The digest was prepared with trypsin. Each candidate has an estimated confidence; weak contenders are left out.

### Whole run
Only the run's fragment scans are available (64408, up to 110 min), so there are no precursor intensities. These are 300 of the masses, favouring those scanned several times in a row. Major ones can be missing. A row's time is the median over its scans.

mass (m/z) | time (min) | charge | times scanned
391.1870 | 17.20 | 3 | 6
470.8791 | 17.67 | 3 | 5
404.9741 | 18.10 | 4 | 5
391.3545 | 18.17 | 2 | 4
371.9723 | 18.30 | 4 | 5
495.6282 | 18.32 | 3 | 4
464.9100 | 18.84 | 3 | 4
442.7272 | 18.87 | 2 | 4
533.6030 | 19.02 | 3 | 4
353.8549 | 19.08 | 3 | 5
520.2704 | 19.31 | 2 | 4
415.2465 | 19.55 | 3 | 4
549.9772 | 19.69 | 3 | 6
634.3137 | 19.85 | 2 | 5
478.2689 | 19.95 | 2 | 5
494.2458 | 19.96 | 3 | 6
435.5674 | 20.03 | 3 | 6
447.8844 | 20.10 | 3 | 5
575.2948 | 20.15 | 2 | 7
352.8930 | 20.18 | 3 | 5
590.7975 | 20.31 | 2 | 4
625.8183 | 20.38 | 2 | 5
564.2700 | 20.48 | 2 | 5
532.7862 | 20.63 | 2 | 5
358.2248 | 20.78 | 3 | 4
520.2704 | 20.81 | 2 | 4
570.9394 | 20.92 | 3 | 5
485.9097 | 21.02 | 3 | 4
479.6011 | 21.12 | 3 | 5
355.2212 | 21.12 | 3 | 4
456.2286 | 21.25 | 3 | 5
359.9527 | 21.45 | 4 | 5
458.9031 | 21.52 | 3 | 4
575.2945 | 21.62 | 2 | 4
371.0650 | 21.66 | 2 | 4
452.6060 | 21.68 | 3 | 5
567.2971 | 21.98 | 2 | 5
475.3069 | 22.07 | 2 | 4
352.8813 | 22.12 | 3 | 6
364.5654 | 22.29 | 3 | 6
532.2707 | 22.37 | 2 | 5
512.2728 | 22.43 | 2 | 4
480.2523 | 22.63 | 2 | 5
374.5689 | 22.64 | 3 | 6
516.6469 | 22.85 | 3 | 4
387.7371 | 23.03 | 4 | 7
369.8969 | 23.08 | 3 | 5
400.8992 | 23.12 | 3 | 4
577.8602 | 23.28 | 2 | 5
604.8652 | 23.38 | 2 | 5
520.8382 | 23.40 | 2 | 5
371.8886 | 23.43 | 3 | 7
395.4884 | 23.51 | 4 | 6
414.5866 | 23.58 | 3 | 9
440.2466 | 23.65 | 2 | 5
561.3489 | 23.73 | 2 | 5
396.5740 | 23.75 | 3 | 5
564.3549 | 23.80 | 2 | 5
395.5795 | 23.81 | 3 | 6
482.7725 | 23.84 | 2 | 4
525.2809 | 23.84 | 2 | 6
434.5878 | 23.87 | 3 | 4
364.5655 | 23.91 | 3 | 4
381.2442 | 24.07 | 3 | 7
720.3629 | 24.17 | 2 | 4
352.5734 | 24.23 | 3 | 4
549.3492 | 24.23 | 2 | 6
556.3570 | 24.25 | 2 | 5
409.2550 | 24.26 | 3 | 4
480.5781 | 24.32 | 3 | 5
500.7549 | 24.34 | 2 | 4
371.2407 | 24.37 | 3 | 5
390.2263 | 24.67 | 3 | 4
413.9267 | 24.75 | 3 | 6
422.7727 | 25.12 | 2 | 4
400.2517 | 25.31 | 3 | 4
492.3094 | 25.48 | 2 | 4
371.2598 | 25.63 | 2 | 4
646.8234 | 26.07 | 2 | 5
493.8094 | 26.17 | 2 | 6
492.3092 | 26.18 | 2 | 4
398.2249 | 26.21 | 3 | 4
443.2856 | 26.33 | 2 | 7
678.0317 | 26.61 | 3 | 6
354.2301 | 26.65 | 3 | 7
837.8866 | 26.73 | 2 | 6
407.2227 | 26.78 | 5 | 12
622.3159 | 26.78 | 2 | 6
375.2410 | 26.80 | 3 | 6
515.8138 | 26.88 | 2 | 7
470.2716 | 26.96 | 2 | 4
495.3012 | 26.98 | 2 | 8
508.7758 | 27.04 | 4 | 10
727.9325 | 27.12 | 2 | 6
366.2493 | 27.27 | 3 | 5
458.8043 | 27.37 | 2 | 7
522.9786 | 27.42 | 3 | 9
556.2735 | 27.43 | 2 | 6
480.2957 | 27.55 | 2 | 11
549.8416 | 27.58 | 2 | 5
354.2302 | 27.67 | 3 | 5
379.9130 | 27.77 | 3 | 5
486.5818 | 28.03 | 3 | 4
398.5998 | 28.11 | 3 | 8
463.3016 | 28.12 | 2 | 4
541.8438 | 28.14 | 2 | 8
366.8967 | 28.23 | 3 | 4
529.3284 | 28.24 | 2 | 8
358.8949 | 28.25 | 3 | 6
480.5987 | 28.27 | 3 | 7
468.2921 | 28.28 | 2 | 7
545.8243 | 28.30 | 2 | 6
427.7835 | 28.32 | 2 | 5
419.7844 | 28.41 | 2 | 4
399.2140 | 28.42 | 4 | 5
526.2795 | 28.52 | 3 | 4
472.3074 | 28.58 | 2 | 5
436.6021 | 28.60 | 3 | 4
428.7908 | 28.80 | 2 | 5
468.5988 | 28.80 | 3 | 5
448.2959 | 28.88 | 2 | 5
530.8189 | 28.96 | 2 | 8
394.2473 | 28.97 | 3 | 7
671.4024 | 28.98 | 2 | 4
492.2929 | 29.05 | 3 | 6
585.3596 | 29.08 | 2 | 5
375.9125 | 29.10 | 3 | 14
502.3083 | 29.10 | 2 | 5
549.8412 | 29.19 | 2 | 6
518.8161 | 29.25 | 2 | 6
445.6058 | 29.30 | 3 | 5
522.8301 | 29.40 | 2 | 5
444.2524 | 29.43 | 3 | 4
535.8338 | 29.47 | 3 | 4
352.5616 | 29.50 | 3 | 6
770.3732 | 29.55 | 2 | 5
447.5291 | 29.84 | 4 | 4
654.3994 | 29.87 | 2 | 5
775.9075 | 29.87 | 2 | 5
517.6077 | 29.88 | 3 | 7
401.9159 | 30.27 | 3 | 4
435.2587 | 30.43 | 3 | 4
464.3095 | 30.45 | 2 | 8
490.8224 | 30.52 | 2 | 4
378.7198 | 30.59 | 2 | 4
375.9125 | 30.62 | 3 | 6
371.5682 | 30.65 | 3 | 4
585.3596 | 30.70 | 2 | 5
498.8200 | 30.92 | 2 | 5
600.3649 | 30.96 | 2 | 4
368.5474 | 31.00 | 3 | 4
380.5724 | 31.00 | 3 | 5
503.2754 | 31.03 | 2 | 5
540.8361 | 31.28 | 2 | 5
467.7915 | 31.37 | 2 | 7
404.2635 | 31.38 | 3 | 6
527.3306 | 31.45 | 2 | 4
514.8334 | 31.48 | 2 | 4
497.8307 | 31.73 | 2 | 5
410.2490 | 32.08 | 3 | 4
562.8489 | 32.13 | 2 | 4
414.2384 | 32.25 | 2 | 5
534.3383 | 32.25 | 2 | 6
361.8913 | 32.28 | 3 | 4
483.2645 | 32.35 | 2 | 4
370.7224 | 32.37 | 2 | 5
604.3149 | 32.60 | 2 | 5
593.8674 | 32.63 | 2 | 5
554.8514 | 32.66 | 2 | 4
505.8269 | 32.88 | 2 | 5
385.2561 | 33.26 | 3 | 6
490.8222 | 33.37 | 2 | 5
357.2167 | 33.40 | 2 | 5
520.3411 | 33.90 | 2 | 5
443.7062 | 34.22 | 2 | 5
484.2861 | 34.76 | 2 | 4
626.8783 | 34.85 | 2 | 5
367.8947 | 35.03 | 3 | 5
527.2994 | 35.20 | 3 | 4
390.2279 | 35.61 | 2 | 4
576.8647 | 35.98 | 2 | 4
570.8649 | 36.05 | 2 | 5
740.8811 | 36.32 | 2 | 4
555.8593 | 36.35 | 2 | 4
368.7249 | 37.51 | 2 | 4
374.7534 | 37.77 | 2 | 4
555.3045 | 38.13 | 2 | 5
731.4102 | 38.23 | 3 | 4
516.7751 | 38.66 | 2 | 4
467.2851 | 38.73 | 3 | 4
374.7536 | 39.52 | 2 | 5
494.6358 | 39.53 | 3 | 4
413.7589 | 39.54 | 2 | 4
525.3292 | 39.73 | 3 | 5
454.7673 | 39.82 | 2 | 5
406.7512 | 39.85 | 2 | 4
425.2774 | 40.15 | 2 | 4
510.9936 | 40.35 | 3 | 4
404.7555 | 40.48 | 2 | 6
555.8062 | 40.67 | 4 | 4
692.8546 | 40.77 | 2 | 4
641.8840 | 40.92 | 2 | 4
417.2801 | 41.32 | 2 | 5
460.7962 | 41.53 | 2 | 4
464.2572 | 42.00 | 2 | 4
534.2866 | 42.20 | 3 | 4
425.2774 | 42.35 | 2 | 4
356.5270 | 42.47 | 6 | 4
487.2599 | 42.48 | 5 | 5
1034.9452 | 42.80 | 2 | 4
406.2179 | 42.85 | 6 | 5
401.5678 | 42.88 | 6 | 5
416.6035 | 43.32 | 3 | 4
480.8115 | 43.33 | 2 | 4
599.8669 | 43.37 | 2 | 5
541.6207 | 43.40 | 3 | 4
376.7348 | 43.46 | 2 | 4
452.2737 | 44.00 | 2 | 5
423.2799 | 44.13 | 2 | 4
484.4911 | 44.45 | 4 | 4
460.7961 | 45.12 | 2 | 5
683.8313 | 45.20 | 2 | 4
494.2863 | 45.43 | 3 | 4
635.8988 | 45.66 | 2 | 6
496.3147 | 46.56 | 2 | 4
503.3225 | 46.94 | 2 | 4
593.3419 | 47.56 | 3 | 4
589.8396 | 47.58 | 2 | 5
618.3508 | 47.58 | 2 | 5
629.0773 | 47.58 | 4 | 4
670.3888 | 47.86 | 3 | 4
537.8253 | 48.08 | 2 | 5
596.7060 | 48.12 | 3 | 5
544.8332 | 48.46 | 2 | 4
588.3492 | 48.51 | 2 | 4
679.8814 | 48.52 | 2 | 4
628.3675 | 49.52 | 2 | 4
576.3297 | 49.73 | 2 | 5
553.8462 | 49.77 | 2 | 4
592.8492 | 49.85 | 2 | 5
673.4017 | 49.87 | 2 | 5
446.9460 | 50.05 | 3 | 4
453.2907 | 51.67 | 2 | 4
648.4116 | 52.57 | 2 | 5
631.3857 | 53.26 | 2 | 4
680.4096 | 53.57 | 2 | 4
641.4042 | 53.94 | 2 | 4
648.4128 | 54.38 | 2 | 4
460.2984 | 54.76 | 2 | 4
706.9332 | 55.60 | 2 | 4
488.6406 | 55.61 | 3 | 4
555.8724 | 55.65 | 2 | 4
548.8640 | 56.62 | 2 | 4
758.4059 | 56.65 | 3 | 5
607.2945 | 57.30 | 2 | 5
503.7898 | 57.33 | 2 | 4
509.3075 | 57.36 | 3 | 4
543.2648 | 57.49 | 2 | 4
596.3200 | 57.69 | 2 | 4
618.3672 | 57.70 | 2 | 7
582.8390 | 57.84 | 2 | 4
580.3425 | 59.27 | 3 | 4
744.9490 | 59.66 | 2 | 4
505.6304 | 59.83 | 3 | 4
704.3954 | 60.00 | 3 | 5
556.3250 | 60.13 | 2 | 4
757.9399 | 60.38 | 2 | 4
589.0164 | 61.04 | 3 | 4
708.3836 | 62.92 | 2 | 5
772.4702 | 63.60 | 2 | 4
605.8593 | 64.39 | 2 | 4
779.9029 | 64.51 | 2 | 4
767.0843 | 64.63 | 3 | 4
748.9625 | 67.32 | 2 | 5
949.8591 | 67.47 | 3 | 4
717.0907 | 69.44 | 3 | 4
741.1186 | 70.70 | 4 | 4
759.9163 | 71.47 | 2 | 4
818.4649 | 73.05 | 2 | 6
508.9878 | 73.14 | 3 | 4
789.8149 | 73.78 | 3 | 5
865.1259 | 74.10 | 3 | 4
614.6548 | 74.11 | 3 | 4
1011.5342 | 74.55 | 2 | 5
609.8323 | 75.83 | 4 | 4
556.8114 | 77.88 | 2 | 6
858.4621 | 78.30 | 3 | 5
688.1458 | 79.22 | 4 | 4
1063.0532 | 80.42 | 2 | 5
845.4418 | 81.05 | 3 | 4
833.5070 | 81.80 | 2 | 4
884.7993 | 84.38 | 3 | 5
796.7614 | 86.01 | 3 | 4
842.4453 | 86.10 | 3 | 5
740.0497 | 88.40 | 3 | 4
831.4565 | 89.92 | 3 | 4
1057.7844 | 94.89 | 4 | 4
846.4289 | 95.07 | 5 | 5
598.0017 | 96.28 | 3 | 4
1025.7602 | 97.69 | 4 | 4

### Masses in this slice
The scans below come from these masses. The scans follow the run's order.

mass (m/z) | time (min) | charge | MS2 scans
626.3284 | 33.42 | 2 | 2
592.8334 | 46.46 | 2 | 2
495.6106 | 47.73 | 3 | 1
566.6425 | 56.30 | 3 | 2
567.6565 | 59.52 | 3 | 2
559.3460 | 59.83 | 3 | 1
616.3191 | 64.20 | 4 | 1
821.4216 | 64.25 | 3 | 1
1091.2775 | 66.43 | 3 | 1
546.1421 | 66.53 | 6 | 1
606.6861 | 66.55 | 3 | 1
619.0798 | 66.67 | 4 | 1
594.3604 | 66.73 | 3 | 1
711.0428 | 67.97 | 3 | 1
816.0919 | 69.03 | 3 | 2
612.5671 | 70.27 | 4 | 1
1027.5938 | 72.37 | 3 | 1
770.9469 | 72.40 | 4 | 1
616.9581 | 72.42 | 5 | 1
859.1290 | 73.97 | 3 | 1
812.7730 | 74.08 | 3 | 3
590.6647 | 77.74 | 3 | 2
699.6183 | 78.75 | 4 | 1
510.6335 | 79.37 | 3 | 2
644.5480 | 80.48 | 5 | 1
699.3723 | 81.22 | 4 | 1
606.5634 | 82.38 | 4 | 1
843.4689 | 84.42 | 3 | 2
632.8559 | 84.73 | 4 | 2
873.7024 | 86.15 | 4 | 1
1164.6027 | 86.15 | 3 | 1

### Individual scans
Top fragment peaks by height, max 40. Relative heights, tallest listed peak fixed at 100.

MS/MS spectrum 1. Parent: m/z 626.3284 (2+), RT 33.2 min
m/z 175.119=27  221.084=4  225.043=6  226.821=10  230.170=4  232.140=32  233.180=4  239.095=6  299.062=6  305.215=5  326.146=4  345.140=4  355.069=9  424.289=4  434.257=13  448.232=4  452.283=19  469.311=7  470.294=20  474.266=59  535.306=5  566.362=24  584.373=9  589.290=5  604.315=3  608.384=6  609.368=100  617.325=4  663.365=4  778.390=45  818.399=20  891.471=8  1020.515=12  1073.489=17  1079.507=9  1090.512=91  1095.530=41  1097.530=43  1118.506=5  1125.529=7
Best candidate: [TMTpro]-ETQDLEGR
ID confidence: 99%
Next best: n/a
Matched peaks:
y1 175.119
y2 232.140
y4 474.266
y5 589.290
y7 818.399
b1 434.257
b2 535.306
b3 663.365
b4 778.390
b5 891.471
b6 1020.515
parent-H2O(2+) 617.325
internal-TQD 345.140
whole tag 305.215

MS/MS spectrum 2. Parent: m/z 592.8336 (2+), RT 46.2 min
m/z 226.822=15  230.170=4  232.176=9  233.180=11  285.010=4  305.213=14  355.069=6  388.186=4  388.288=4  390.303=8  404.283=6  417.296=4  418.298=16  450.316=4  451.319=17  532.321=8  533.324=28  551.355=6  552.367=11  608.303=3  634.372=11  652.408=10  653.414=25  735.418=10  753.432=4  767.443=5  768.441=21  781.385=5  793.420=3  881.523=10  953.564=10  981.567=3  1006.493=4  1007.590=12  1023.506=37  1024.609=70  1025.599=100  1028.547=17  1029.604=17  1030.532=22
Best candidate: [TMTpro]-VFTQTER
ID confidence: 90%
Next best: n/a
Matched peaks:
y6 781.385
b1 404.283
b2 551.355
b3 652.408
y3-NH3 388.186
whole tag 305.213

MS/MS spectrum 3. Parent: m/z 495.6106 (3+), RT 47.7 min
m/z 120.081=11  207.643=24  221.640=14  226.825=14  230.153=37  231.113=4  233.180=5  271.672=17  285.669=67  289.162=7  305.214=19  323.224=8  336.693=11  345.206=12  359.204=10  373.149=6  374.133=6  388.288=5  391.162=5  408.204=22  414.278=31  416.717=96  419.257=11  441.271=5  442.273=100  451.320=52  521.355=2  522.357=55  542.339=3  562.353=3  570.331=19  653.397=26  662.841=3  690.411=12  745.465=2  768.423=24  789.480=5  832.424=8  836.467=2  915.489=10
Best candidate: [TMTpro]-HQFDMAK[TMTpro]
ID confidence: 99%
Next best: n/a
Matched peaks:
y1 451.320
y2 522.357
y3 653.397
y4 768.423
y5 915.489
b1 442.273
b1(2+) 221.640
b2 570.331
b2(2+) 285.669
b3(2+) 359.204
b4 832.424
b4(2+) 416.717
b4-NH3(2+) 408.204
a1 414.278
a2 542.339
internal-QFD 391.162
immonium F 120.081
whole tag 305.214

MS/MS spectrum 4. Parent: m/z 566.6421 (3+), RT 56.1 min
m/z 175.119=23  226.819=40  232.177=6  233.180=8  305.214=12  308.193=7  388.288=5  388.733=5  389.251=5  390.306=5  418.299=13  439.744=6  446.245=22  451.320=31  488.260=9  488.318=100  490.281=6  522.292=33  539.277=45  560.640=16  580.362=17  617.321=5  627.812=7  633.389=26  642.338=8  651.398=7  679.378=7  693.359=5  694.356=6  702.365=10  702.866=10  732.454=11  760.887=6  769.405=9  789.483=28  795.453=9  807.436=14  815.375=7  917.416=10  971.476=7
Best candidate: [TMTpro]-LSGAVGTYSSQAPR
ID confidence: 65%
Next best: n/a
Matched peaks:
y1 175.119
b1 418.299
b4 633.389
b5 732.454
b6 789.483
a1 390.306
parent-H2O(3+) 560.640
whole tag 305.214

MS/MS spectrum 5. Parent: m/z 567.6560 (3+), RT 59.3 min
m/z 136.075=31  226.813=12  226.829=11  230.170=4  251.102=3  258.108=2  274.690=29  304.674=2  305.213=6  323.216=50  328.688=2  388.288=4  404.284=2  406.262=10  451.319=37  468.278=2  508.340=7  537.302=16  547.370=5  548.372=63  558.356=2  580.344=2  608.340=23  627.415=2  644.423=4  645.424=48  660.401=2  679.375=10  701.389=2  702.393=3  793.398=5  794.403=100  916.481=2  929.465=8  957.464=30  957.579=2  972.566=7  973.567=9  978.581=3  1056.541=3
Best candidate: [TMTpro]-TMAADYVPPK[TMTpro]
ID confidence: 99%
Next best: n/a
Matched peaks:
y1 451.319
y2 548.372
y2(2+) 274.690
y3 645.424
y3(2+) 323.216
b1 406.262
b2 537.302
b3 608.340
b4 679.375
b5 794.403
b6 957.464
b7 1056.541
y3-H2O 627.415
a3 580.344
a6 929.465
internal-AAD 258.108
immonium Y 136.075
whole tag 305.213

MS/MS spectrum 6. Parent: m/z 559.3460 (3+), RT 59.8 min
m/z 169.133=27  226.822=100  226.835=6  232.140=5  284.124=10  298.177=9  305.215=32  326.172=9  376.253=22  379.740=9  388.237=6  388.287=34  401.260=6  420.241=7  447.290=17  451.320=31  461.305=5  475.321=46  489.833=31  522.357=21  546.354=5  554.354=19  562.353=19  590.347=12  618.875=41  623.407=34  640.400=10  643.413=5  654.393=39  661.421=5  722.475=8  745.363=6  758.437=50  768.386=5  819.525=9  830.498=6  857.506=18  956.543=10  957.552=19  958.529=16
Best candidate: [TMTpro]-AVPADVPVTAK[TMTpro]
ID confidence: 99%
Next best: n/a
Matched peaks:
y1 451.320
y2 522.357
y3 623.407
y4 722.475
y5 819.525
b1 376.253
b2 475.321
b4 643.413
b5 758.437
b6 857.506
y5-H2O(2+) 401.260
internal-PAD 284.124
internal-PVT 298.177
whole tag 305.215

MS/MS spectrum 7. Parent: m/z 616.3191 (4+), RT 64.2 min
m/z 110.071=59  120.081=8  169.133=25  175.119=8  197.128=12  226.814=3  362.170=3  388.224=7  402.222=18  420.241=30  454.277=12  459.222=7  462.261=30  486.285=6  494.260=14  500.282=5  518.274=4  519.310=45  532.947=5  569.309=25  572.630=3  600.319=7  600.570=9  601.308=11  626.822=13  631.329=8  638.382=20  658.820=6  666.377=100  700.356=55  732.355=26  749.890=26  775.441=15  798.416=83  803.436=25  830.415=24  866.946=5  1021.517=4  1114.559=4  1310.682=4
Best candidate: [TMTpro]-DVFHPVFDVDQQGRPVM[Oxidation]R
ID confidence: 99%
Next best: n/a
Matched peaks:
y1 175.119
y4 518.274
y8(2+) 494.260
y10(2+) 601.308
y11(2+) 658.820
y12(2+) 732.355
y14(2+) 830.415
b1 420.241
b2 519.310
b3 666.377
b4 803.436
b4(2+) 402.222
b6(2+) 500.282
b8(2+) 631.329
b15(2+) 1021.517
y4-CH4SO 454.277
y8-CH4SO(2+) 462.261
y10-CH4SO(2+) 569.309
y11-CH4SO(2+) 626.822
y12-CH4SO(2+) 700.356
y14-CH4SO(2+) 798.416
a3 638.382
a4 775.441
parent-CH4SO(4+) 600.319
internal-PV-CO 169.133
internal-PV 197.128
internal-VFD 362.170
internal-PVFD 459.222
immonium H 110.071
immonium F 120.081
parent-CH4SO(4+) iso1 600.570

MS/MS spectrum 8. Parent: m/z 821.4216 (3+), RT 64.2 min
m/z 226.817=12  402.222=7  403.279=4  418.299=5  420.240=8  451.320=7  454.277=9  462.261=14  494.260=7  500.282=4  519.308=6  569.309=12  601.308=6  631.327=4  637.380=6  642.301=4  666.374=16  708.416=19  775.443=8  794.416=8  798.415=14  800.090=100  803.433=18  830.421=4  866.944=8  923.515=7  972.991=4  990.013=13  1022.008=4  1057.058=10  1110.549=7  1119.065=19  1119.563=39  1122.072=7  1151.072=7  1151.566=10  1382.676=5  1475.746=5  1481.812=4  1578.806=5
The same neutral mass as scan 7, at another charge and at about the same time. The peaks in common include that scan's b3, b4, b4(2+), b6(2+), b8(2+), y8(2+), y10(2+) and y14(2+).
Best candidate: [TMTpro]-DVFHPVFDVDQQGRPVM[Oxidation]R
ID confidence: 90%
Next best: n/a
Matched peaks:
y8(2+) 494.260
y10(2+) 601.308
y14(2+) 830.421
y17(2+) 1022.008
b1 420.240
b2 519.308
b3 666.374
b4 803.433
b4(2+) 402.222
b6(2+) 500.282
b8(2+) 631.327
b10 1475.746
b14(2+) 972.991
y4-CH4SO 454.277
y8-CH4SO 923.515
y8-CH4SO(2+) 462.261
y10-CH4SO(2+) 569.309
y14-CH4SO(2+) 798.415
y17-CH4SO(2+) 990.013
a4 775.443
parent-CH4SO(3+) 800.090

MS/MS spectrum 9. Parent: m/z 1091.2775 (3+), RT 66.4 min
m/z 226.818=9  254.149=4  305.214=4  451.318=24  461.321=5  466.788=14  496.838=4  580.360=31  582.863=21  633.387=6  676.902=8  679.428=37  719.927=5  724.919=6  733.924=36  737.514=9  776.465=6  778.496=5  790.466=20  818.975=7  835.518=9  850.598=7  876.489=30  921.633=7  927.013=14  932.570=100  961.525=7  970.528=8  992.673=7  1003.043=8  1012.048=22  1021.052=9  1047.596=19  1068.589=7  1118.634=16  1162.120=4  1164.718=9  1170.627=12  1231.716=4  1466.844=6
Best candidate: [TMTpro]-K[TMTpro]IAAGDTSNLGDTSTLADPGVVEK[TMTpro]
ID confidence: 99%
Next best: n/a
Matched peaks:
y1 451.318
y2 580.360
y3 679.428
y4 778.496
y5 835.518
y6 932.570
y6(2+) 466.788
y7 1047.596
y8 1118.634
y9 1231.716
b1 737.514
b2 850.598
b3 921.633
b3(2+) 461.321
b4 992.673
b4(2+) 496.838
b6 1164.718
b6(2+) 582.863
b7(2+) 633.387
b8(2+) 676.902
b9 1466.844
b9(2+) 733.924
b10(2+) 790.466
b11(2+) 818.975
b12(2+) 876.489
b13(2+) 927.013
b14(2+) 970.528
b15(2+) 1021.052
b18(2+) 1170.627
b9-H2O(2+) 724.919
b14-H2O(2+) 961.525
b15-H2O(2+) 1012.048
b16-H2O(2+) 1068.589
b18-NH3(2+) 1162.120
internal-PGV 254.149
whole tag 305.214

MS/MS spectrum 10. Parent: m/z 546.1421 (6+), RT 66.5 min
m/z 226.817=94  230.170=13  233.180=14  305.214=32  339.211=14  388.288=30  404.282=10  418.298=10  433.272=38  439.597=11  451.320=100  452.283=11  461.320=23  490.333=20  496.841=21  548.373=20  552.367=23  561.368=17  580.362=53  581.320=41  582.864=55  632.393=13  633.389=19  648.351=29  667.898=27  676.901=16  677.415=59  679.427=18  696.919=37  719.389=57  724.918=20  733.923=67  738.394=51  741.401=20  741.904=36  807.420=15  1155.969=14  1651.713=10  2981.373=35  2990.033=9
The same neutral mass as scan 9, at another charge and at about the same time. Recurring here: that scan's b4(2+), b6(2+), b7(2+), b8(2+), b9(2+), y1, y2 and y3.
Best candidate: [TMTpro]-K[TMTpro]IAAGDTSNLGDTSTLADPGVVEK[TMTpro]
ID confidence: 90%
Next best: n/a
Matched peaks:
y1 451.320
y2 580.362
y3 679.427
b3(2+) 461.320
b4(2+) 496.841
b6(2+) 582.864
b7(2+) 633.389
b8(2+) 676.901
b9(2+) 733.923
b8-H2O(2+) 667.898
b9-H2O(2+) 724.918
whole tag 305.214

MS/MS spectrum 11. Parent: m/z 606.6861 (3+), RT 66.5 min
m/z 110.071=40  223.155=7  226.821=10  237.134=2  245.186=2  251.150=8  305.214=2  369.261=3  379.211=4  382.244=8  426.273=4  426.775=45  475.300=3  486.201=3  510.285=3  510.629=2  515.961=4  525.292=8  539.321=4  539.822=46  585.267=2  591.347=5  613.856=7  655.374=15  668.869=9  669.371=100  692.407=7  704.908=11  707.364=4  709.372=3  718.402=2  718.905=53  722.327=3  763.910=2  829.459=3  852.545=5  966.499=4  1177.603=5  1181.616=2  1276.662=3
Best candidate: [TMTpro]-K[TMTpro]DPEMQVHIL
ID confidence: 99%
Next best: n/a
Matched peaks:
y2 245.186
y3 382.244
y8 966.499
b1(2+) 369.261
b2 852.545
b2(2+) 426.775
b3(2+) 475.300
b4(2+) 539.822
b6(2+) 669.371
b7(2+) 718.905
internal-HI-CO 223.155
internal-VH 237.134
internal-HI 251.150
internal-PEMQ 486.201
internal-PEMQV 585.267
internal-PEMQVH 722.327
immonium H 110.071
whole tag 305.214

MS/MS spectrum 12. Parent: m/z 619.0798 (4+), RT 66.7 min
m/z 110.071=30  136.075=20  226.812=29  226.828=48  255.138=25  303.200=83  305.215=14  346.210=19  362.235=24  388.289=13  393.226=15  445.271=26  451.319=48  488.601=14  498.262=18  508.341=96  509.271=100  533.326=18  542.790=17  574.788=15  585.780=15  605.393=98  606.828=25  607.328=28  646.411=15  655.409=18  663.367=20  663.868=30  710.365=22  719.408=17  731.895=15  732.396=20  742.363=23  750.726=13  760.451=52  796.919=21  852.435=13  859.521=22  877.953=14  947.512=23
Best candidate: [TMTpro]-GM[Oxidation]PLYEHIAELNGTPGK[TMTpro] + a sodium ion in place of a proton (+21.982 Da) (site open)
ID confidence: 90%
Next best: n/a
Matched peaks:
y1 451.319
y2 508.341
y3 605.393
y3(2+) 303.200
y9(2+) 606.828
y10(2+) 663.367
y11(2+) 731.895
y13(2+) 877.953
b1 362.235
b2 509.271
b4 719.408
b7(2+) 574.788
b10(2+) 742.363
b2-CH4SO 445.271
b4-CH4SO 655.409
b6-CH4SO 947.512
immonium H 110.071
immonium Y 136.075
whole tag 305.215
y9(2+) iso1 607.328
y10(2+) iso1 663.868
y11(2+) iso1 732.396

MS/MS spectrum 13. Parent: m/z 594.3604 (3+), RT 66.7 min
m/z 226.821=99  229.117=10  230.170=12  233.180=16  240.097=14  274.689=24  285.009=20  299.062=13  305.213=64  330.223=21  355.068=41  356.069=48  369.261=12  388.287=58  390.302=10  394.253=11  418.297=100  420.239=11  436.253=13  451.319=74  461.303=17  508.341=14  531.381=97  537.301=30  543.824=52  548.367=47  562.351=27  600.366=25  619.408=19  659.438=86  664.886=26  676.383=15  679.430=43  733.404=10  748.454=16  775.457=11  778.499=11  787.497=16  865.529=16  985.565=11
Best candidate: [TMTpro]-ILQQESVK[TMTpro]EV
ID confidence: 99%
Next best: n/a
Matched peaks:
y3 679.430
y4 778.499
y5 865.529
b1 418.297
b2 531.381
b3 659.438
b4 787.497
y2-H2O 229.117
b6-H2O 985.565
a1 390.302
internal-SVK[TMTpro] 619.408
internal-ESVK[TMTpro] 748.454
whole tag 305.213

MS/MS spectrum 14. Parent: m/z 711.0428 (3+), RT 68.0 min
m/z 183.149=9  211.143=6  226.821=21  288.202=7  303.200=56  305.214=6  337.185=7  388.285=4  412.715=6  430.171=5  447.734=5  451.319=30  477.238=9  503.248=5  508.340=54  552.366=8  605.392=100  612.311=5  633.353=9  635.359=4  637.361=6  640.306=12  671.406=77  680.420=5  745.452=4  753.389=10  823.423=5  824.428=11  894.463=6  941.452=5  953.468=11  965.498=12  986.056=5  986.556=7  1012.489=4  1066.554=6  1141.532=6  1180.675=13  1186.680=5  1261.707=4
Relative to scan 12, the neutral mass is about 342.18 Da lighter. The peaks in common include scan 12's y1, y2, y3 and y3(2+).
Best candidate: GMPLYEHIAELNGTPGK[TMTpro]
ID confidence: 90%
Next best: n/a
Matched peaks:
y1 451.319
y2 508.340
y3 605.392
y3(2+) 303.200
b8 941.452
b9 1012.489
b10 1141.532
y5-H2O 745.452
internal-PL-CO 183.149
internal-PL 211.143
internal-YEH 430.171
internal-PLYE 503.248
internal-PLYEH 640.306
internal-PLYEHI 753.389
whole tag 305.214

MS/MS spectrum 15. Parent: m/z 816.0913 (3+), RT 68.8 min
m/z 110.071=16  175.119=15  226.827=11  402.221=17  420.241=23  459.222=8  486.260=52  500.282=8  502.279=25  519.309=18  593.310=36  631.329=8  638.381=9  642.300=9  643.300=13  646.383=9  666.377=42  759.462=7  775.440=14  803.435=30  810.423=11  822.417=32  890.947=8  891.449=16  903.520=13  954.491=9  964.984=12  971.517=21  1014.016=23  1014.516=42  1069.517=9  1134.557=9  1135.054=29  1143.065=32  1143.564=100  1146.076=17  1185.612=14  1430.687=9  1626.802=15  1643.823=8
Compared with scan 8, this peptide measures about 15.99 Da lighter. Shared peaks include that scan's b1, b2, b3, b4, b4(2+), b6(2+) and b8(2+). Moved by the same mass, divided by the ion's charge: scan 8's y8(2+) to 486.260, y10(2+) to 593.310, y14(2+) to 822.417, y17(2+) to 1014.016.
Best candidate: [TMTpro]-DVFHPVFDVDQQGRPVMR
ID confidence: 99%
Next best: n/a
Matched peaks:
y1 175.119
y4 502.279
y8 971.517
y8(2+) 486.260
y10 1185.612
y10(2+) 593.310
y14 1643.823
y14(2+) 822.417
y15(2+) 890.947
y17(2+) 1014.016
b1 420.241
b2 519.309
b3 666.377
b4 803.435
b4(2+) 402.221
b6(2+) 500.282
b8(2+) 631.329
y8-NH3 954.491
y9-NH3 1069.517
y12-NH3 1430.687
y14-NH3 1626.802
a3 638.381
a4 775.440
internal-PVFD 459.222
immonium H 110.071
y15(2+) iso1 891.449
y17(2+) iso1 1014.516

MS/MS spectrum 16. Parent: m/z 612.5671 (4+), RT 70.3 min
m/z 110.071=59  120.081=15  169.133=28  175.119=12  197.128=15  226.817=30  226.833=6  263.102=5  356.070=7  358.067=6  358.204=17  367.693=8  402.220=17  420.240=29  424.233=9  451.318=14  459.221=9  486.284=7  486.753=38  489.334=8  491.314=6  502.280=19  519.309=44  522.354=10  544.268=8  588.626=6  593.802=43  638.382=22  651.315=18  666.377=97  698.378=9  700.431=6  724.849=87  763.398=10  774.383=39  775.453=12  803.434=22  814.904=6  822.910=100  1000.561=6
Compared with scan 15, this peptide measures about 0.99 Da heavier. Shared peaks include scan 15's b1, b2, b3, b4, b4(2+), y1 and y4. Moved by the same mass, divided by the ion's charge: scan 15's y8(2+) to 486.753, y10(2+) to 593.802, y14(2+) to 822.910.
Best candidate: [TMTpro]-DVFHPVFDVDQQ[Deamidated]GRPVMR
ID confidence: 60%
Next best: [TMTpro]-DVFHPVFDVDQ[Deamidated]QGRPVMR [40%]
Same sequence; the site is what is uncertain.
Matched peaks, taking the likeliest candidate:
y1 175.119
y4 502.280
y6(2+) 358.204
y8(2+) 486.753
y9(2+) 544.268
y10(2+) 593.802
y11(2+) 651.315
y12(2+) 724.849
y13(2+) 774.383
y14(2+) 822.910
b1 420.240
b2 519.309
b3 666.377
b4 803.434
b4(2+) 402.220
y6-NH3 698.378
a2 491.314
a3 638.382
internal-PV-CO 169.133
internal-PV 197.128
internal-FD 263.102
internal-PVFD 459.221
immonium H 110.071
immonium F 120.081

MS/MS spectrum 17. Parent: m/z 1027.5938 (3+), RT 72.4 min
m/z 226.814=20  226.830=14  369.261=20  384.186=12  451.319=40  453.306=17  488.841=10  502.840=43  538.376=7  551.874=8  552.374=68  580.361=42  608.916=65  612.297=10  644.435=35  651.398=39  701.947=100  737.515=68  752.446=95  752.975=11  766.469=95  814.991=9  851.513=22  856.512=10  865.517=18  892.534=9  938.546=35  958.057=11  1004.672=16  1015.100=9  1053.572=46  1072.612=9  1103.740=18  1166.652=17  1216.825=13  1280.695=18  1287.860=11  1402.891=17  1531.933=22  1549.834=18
Best candidate: [TMTpro]-K[TMTpro]PAVVLADEPTANLDSVTAEK[TMTpro]
ID confidence: 99%
Next best: n/a
Matched peaks:
y1 451.319
y2 580.361
y3 651.398
y4 752.446
y5 851.513
y6 938.546
y7 1053.572
y8 1166.652
y9 1280.695
y12 1549.834
b1 737.515
b1(2+) 369.261
b3(2+) 453.306
b4 1004.672
b4(2+) 502.840
b5 1103.740
b5(2+) 552.374
b6 1216.825
b6(2+) 608.916
b7 1287.860
b7(2+) 644.435
b8 1402.891
b8(2+) 701.947
b9 1531.933
b9(2+) 766.469
b10(2+) 814.991
b11(2+) 865.517
b13(2+) 958.057
b11-H2O(2+) 856.512
internal-PTAN 384.186
internal-PTANLD 612.297

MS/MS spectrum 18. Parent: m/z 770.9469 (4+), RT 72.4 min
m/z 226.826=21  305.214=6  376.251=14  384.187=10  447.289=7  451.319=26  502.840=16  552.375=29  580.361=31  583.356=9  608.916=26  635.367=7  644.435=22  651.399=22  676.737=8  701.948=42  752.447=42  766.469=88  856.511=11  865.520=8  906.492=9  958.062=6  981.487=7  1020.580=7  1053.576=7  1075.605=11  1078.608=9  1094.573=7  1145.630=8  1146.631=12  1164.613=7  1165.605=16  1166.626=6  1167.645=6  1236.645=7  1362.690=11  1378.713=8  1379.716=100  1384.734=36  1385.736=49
Same neutral mass as scan 17, at another charge and at about the same time. The peaks in common include that scan's b9(2+), b11(2+), b13(2+), y1, y2, y3, y4 and y7.
Best candidate: [TMTpro]-K[TMTpro]PAVVLADEPTANLDSVTAEK[TMTpro]
ID confidence: 99%
Next best: n/a
Matched peaks:
y1 451.319
y2 580.361
y3 651.399
y4 752.447
y7 1053.576
b4(2+) 502.840
b5(2+) 552.375
b6(2+) 608.916
b7(2+) 644.435
b8(2+) 701.948
b9(2+) 766.469
b11(2+) 865.520
b13(2+) 958.062
b11-H2O(2+) 856.511
internal-PTAN 384.187
whole tag 305.214

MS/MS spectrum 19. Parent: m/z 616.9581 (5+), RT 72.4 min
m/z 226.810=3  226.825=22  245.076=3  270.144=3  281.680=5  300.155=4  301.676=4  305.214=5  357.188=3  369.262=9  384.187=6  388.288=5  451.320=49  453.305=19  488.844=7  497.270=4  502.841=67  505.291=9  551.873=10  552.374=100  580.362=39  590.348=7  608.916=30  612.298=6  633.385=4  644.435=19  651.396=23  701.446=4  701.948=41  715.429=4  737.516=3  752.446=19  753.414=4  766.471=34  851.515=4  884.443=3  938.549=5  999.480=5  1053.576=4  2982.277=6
The same neutral mass as scan 18, in a different charge state and at about the same time. Recurring here: that scan's b7(2+), b8(2+), b9(2+), y1, y2, y3, y4 and y7.
Best candidate: [TMTpro]-K[TMTpro]PAVVLADEPTANLDSVTAEK[TMTpro]
ID confidence: 99%
Next best: n/a
Matched peaks:
y1 451.320
y2 580.362
y3 651.396
y4 752.446
y5 851.515
y6 938.549
y7 1053.576
b1 737.516
b1(2+) 369.262
b3(2+) 453.305
b4(2+) 502.841
b5(2+) 552.374
b6(2+) 608.916
b7(2+) 644.435
b8(2+) 701.948
b9(2+) 766.471
y2-H2O(2+) 281.680
y3-H2O 633.385
internal-DE 245.076
internal-PTA 270.144
internal-LAD 300.155
internal-PTAN 384.187
internal-PTANL 497.270
internal-PTANLD 612.298
whole tag 305.214

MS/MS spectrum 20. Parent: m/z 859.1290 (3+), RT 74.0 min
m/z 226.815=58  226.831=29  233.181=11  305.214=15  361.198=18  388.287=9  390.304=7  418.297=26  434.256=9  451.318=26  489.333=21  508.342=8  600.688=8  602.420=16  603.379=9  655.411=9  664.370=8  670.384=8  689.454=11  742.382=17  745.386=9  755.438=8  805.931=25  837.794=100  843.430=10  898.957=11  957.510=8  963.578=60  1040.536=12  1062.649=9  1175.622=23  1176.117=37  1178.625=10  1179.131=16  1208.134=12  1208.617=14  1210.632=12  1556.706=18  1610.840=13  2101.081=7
Best candidate: [TMTpro]-LAISM[Oxidation]EPGEEK[TMTpro]YWLER
ID confidence: 90%
Next best: n/a
Matched peaks:
y7(2+) 664.370
y10 1610.840
y10(2+) 805.931
b1 418.297
b2 489.333
b3 602.420
b4 689.454
a1 390.304
parent-CH4SO(3+) 837.794
whole tag 305.214

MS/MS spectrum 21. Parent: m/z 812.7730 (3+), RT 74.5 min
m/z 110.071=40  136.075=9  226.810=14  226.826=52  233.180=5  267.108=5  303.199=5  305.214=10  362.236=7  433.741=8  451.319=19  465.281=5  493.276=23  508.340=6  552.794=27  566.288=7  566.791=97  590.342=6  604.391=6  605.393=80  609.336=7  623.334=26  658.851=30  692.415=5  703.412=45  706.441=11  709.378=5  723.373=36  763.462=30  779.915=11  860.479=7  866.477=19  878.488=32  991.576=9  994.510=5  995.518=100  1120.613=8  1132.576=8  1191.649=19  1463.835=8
Against scan 14, this peptide measures about 305.19 Da heavier. The peaks in common include scan 14's y1, y2, y3 and y3(2+).
Best candidate: [TMTpro]-GMPLYEHIAELN[Deamidated]GTPGK[TMTpro]
ID confidence: 99%
Next best: n/a
Matched peaks:
y1 451.319
y2 508.340
y3 605.393
y3(2+) 303.199
y4 706.441
y5 763.462
y6 878.488
y7 991.576
y8 1120.613
y9 1191.649
b1 362.236
b2 493.276
b4 703.412
b5 866.477
b6 995.518
b7 1132.576
b7(2+) 566.791
b8(2+) 623.334
b9(2+) 658.851
b10(2+) 723.373
b11(2+) 779.915
y6-H2O 860.479
a2 465.281
internal-EH 267.108
immonium H 110.071
immonium Y 136.075
whole tag 305.214

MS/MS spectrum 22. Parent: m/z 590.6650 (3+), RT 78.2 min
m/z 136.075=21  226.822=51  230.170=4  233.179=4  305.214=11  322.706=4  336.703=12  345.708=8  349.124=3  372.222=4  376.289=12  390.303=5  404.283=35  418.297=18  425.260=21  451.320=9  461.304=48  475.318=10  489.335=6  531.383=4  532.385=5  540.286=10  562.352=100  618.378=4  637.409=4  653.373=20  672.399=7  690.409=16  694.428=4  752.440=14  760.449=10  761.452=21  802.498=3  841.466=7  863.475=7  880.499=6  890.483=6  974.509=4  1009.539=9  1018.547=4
Best candidate: [TMTpro]-LGNTAEQVIDHLR
ID confidence: 99%
Next best: n/a
Matched peaks:
y3 425.260
y4 540.286
y5 653.373
y6 752.440
y7 880.499
y8 1009.539
b1 418.297
b2 475.318
b4 690.409
b5 761.452
b6 890.483
b7 1018.547
y7-NH3 863.475
b4-H2O 672.399
a1 390.303
whole tag 305.214

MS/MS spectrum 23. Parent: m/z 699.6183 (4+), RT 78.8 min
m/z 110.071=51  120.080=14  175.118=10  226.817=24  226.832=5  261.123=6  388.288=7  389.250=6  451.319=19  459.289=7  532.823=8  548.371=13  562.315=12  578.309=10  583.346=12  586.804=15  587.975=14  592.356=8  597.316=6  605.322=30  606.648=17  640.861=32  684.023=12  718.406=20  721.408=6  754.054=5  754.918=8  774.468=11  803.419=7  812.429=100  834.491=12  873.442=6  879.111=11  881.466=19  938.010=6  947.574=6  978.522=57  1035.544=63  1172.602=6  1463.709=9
Best candidate: [TMTpro]-RIETLFTN[Deamidated]DLDHGPYISETLR
ID confidence: 98%
Next best: n/a
Matched peaks:
y1 175.118
y3 389.250
y5 605.322
y6 718.406
y7 881.466
y8 978.522
y9 1035.544
y10 1172.602
y10(2+) 586.804
b5(2+) 459.289
b6(2+) 532.823
b7(2+) 583.346
b8(2+) 640.861
b10(2+) 754.918
b11(2+) 812.429
b13(3+) 606.648
b11-H2O(2+) 803.419
internal-PY 261.123
immonium H 110.071
immonium F 120.080

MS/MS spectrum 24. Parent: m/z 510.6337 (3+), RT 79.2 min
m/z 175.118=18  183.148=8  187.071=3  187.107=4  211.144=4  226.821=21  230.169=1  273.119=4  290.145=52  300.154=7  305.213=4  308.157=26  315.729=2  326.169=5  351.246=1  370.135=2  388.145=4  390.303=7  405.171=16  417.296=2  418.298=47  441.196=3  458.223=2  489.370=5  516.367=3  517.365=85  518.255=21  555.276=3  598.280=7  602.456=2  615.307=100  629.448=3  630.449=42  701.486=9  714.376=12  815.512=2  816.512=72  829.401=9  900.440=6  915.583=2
Best candidate: [TMTpro]-LVLADVPLDDR
ID confidence: 99%
Next best: n/a
Matched peaks:
y1 175.118
y2 290.145
y3 405.171
y4 518.255
y5 615.307
y5(2+) 308.157
y6 714.376
y7 829.401
y8 900.440
b1 418.298
b2 517.365
b3 630.449
b4 701.486
b5 816.512
b6 915.583
y2-NH3 273.119
y3-NH3 388.145
y5-NH3 598.280
a1 390.303
a2 489.370
a3 602.456
internal-PL-CO 183.148
internal-AD 187.071
internal-PL 211.144
internal-LAD 300.154
internal-PLD 326.169
internal-PLDD 441.196
whole tag 305.213

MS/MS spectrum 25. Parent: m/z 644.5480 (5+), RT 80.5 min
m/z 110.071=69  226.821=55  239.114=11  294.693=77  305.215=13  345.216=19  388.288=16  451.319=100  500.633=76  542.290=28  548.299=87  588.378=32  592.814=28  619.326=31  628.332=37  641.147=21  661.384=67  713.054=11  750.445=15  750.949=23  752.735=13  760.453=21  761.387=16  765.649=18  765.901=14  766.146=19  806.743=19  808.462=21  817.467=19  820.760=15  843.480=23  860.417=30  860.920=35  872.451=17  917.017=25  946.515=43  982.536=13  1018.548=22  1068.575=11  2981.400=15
Best candidate: [TMTpro]-AGDIVGEHTAMFADIGERLEITHK[TMTpro]
ID confidence: 65%
Next best: [TMTpro]-AGDIVGEHTAMFADIGERIEITHK[TMTpro] [35%]
These differ only by I and L, which have the same mass.
Matched peaks, taking the likeliest candidate:
y1 451.319
y2 588.378
y2(2+) 294.693
y3(2+) 345.216
y10(2+) 750.445
y10(3+) 500.633
y12(2+) 843.480
y13(2+) 917.017
y14(2+) 982.536
y16(2+) 1068.575
b3 548.299
b4 661.384
b5 760.453
b6 817.467
b7 946.515
b8(2+) 542.290
b9(2+) 592.814
b10(2+) 628.332
b14(2+) 860.417
b10-H2O(2+) 619.326
parent-NH3(5+) 641.147
internal-HT 239.114
immonium H 110.071
whole tag 305.215
y10(2+) iso1 750.949
b14(2+) iso1 860.920

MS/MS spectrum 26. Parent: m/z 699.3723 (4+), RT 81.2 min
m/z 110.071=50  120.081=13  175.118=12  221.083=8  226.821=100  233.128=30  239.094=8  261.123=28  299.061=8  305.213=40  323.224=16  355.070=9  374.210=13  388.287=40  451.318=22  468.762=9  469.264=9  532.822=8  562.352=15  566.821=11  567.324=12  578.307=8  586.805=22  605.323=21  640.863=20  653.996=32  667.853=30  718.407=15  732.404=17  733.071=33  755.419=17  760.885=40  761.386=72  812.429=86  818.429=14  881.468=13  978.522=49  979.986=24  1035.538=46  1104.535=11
Against scan 23, this peptide measures about 0.98 Da lighter. The peaks in common include that scan's b6(2+), y1, y5, y6, y7, y8, y9 and y10(2+).
Best candidate: [TMTpro]-RIETLFTNDLDHGPYISETLR
ID confidence: 90%
Next best: n/a
Matched peaks:
y1 175.118
y5 605.323
y6 718.407
y7 881.468
y8 978.522
y9 1035.538
y10(2+) 586.805
b6(2+) 532.822
immonium H 110.071
immonium F 120.081
whole tag 305.213

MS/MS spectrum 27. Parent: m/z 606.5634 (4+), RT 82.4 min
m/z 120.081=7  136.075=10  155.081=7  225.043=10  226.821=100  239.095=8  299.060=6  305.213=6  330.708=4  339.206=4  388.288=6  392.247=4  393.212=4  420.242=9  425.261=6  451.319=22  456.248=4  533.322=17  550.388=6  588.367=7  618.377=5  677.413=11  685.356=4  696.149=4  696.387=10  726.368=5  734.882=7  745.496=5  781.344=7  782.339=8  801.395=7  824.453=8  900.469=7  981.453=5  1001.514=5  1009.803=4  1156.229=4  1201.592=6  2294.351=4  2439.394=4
Best candidate: [TMTpro]-DIYQMPGIAETVNFDHIR
ID confidence: 99%
Next best: n/a
Matched peaks:
y3 425.261
y6 801.395
y7 900.469
y8 1001.514
y10 1201.592
y13(2+) 734.882
b1 420.242
b2 533.322
b3 696.387
b4 824.453
y13-NH3(2+) 726.368
a1 392.247
immonium F 120.081
immonium Y 136.075
whole tag 305.213

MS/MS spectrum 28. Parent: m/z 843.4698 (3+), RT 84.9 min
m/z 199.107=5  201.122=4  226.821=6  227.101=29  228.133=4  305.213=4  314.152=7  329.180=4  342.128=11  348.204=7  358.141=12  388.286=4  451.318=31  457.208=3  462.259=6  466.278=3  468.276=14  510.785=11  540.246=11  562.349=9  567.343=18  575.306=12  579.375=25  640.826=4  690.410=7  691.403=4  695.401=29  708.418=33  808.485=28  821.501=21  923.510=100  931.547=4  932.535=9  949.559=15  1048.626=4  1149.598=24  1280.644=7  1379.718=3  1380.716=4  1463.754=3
Best candidate: [TMTpro]-YVQIDPEMVTVQLEQK[TMTpro]
ID confidence: 99%
Next best: n/a
Matched peaks:
y1 451.318
y2 579.375
y3 708.418
y4 821.501
y5 949.559
y6 1048.626
b1 468.276
b2 567.343
b3 695.401
b4 808.485
b5 923.510
b7 1149.598
b8 1280.644
b9 1379.718
y2-NH3 562.349
y3-H2O 690.410
y5-H2O 931.547
y5-NH3 932.535
y5-H2O(2+) 466.278
internal-PE-CO 199.107
internal-VT 201.122
internal-PE 227.101
internal-VQ 228.133
internal-TVQ 329.180
internal-DPE 342.128
internal-PEM 358.141
internal-PEMV 457.208
whole tag 305.213
b9 iso1 1380.716

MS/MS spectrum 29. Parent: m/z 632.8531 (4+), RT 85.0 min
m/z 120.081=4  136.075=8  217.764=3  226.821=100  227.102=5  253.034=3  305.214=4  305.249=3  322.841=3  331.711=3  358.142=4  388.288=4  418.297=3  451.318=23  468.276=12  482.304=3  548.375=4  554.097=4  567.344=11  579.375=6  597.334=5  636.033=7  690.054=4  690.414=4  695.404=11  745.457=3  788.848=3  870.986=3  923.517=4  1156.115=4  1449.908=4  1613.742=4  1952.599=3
The same neutral mass as scan 28, at another charge and at about the same time. Recurring here: that scan's b1, b2, b3, b5, y1 and y2.
Best candidate: [TMTpro]-YVQIDPEMVTVQLEQK[TMTpro]
ID confidence: 90%
Next best: n/a
Matched peaks:
y1 451.318
y2 579.375
b1 468.276
b2 567.344
b3 695.404
b5 923.517
y3-H2O 690.414
internal-PEM 358.142
immonium Y 136.075
whole tag 305.214

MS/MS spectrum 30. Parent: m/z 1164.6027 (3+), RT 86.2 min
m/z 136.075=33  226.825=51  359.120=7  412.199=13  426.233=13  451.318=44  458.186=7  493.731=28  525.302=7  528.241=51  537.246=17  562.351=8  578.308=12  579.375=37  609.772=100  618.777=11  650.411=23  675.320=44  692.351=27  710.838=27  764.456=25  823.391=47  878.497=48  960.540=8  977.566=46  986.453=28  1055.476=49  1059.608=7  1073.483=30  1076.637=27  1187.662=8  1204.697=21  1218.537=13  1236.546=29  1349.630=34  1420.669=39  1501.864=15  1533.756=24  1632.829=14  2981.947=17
Best candidate: [TMTpro]-SADNMYSYLALVQDDPTVQVVNNAQK[TMTpro]
ID confidence: 99%
Next best: n/a
Matched peaks:
y1 451.318
y2 579.375
y3 650.411
y4 764.456
y5 878.497
y6 977.566
y7 1076.637
y8 1204.697
y11 1501.864
b3 578.308
b4 692.351
b5 823.391
b6 986.453
b7 1073.483
b8 1236.546
b9 1349.630
b10 1420.669
b11 1533.756
b12 1632.829
y2-NH3 562.351
y6-NH3 960.540
y7-NH3 1059.608
y8-NH3 1187.662
b4-NH3 675.320
b7-H2O 1055.476
b8-H2O 1218.537
internal-QDD 359.120
internal-PTVQ 426.233
internal-VQDD 458.186
internal-PTVQV 525.302
immonium Y 136.075

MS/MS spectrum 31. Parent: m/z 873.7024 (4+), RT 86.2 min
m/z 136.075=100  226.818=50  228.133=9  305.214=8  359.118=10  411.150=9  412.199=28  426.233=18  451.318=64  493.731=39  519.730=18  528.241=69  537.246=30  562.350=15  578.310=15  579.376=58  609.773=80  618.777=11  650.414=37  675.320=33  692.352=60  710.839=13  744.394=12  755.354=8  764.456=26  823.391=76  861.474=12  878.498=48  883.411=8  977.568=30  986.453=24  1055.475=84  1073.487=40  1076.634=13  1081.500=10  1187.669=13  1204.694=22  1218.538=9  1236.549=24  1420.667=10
The same neutral mass as scan 30, at another charge and at about the same time. The peaks in common include scan 30's y1, y2, y3, y4, y5, y6, y7 and y8.
Best candidate: [TMTpro]-SADNMYSYLALVQDDPTVQVVNNAQK[TMTpro]
ID confidence: 99%
Next best: n/a
Matched peaks:
y1 451.318
y2 579.376
y3 650.414
y4 764.456
y5 878.498
y6 977.568
y7 1076.634
y8 1204.694
b3 578.310
b4 692.352
b5 823.391
b6 986.453
b7 1073.487
b8 1236.549
b10 1420.667
y2-NH3 562.350
y5-NH3 861.474
y8-NH3 1187.669
b4-NH3 675.320
b7-H2O 1055.475
b8-H2O 1218.538
internal-VQ 228.133
internal-QDD 359.118
internal-PTVQ 426.233
immonium Y 136.075
whole tag 305.214

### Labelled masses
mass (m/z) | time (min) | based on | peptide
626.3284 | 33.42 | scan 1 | [TMTpro]-ETQDLEGR
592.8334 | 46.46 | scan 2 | [TMTpro]-VFTQTER
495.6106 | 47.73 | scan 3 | [TMTpro]-HQFDMAK[TMTpro]
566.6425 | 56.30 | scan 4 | [TMTpro]-LSGAVGTYSSQAPR (uncertain)
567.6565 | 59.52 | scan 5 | [TMTpro]-TMAADYVPPK[TMTpro]
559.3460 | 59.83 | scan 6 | [TMTpro]-AVPADVPVTAK[TMTpro]
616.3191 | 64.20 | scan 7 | [TMTpro]-DVFHPVFDVDQQGRPVM[Oxidation]R
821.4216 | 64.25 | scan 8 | [TMTpro]-DVFHPVFDVDQQGRPVM[Oxidation]R
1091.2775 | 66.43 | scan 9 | [TMTpro]-K[TMTpro]IAAGDTSNLGDTSTLADPGVVEK[TMTpro]
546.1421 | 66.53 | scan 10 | [TMTpro]-K[TMTpro]IAAGDTSNLGDTSTLADPGVVEK[TMTpro]
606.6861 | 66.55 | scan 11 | [TMTpro]-K[TMTpro]DPEMQVHIL
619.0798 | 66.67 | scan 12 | [TMTpro]-GM[Oxidation]PLYEHIAELNGTPGK[TMTpro] with a sodium ion in place of a proton (+21.982 Da); the site is not settled
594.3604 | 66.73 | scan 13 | [TMTpro]-ILQQESVK[TMTpro]EV
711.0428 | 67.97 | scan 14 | GMPLYEHIAELNGTPGK[TMTpro]
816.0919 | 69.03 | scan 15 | [TMTpro]-DVFHPVFDVDQQGRPVMR
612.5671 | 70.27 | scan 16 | [TMTpro]-DVFHPVFDVDQQ[Deamidated]GRPVMR (site uncertain)
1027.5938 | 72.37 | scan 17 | [TMTpro]-K[TMTpro]PAVVLADEPTANLDSVTAEK[TMTpro]
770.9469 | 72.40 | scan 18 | [TMTpro]-K[TMTpro]PAVVLADEPTANLDSVTAEK[TMTpro]
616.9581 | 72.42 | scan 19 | [TMTpro]-K[TMTpro]PAVVLADEPTANLDSVTAEK[TMTpro]
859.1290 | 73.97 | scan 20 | [TMTpro]-LAISM[Oxidation]EPGEEK[TMTpro]YWLER
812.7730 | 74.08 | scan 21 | [TMTpro]-GMPLYEHIAELN[Deamidated]GTPGK[TMTpro]
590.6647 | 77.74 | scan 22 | [TMTpro]-LGNTAEQVIDHLR
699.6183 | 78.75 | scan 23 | [TMTpro]-RIETLFTN[Deamidated]DLDHGPYISETLR
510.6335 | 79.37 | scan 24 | [TMTpro]-LVLADVPLDDR
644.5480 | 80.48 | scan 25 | [TMTpro]-AGDIVGEHTAMFADIGERLEITHK[TMTpro] (I or L uncertain)
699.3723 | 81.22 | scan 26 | [TMTpro]-RIETLFTNDLDHGPYISETLR
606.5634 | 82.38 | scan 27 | [TMTpro]-DIYQMPGIAETVNFDHIR
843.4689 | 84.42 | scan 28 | [TMTpro]-YVQIDPEMVTVQLEQK[TMTpro]
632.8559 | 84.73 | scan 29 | [TMTpro]-YVQIDPEMVTVQLEQK[TMTpro]
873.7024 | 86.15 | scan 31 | [TMTpro]-SADNMYSYLALVQDDPTVQVVNNAQK[TMTpro]
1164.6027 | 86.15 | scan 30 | [TMTpro]-SADNMYSYLALVQDDPTVQVVNNAQK[TMTpro]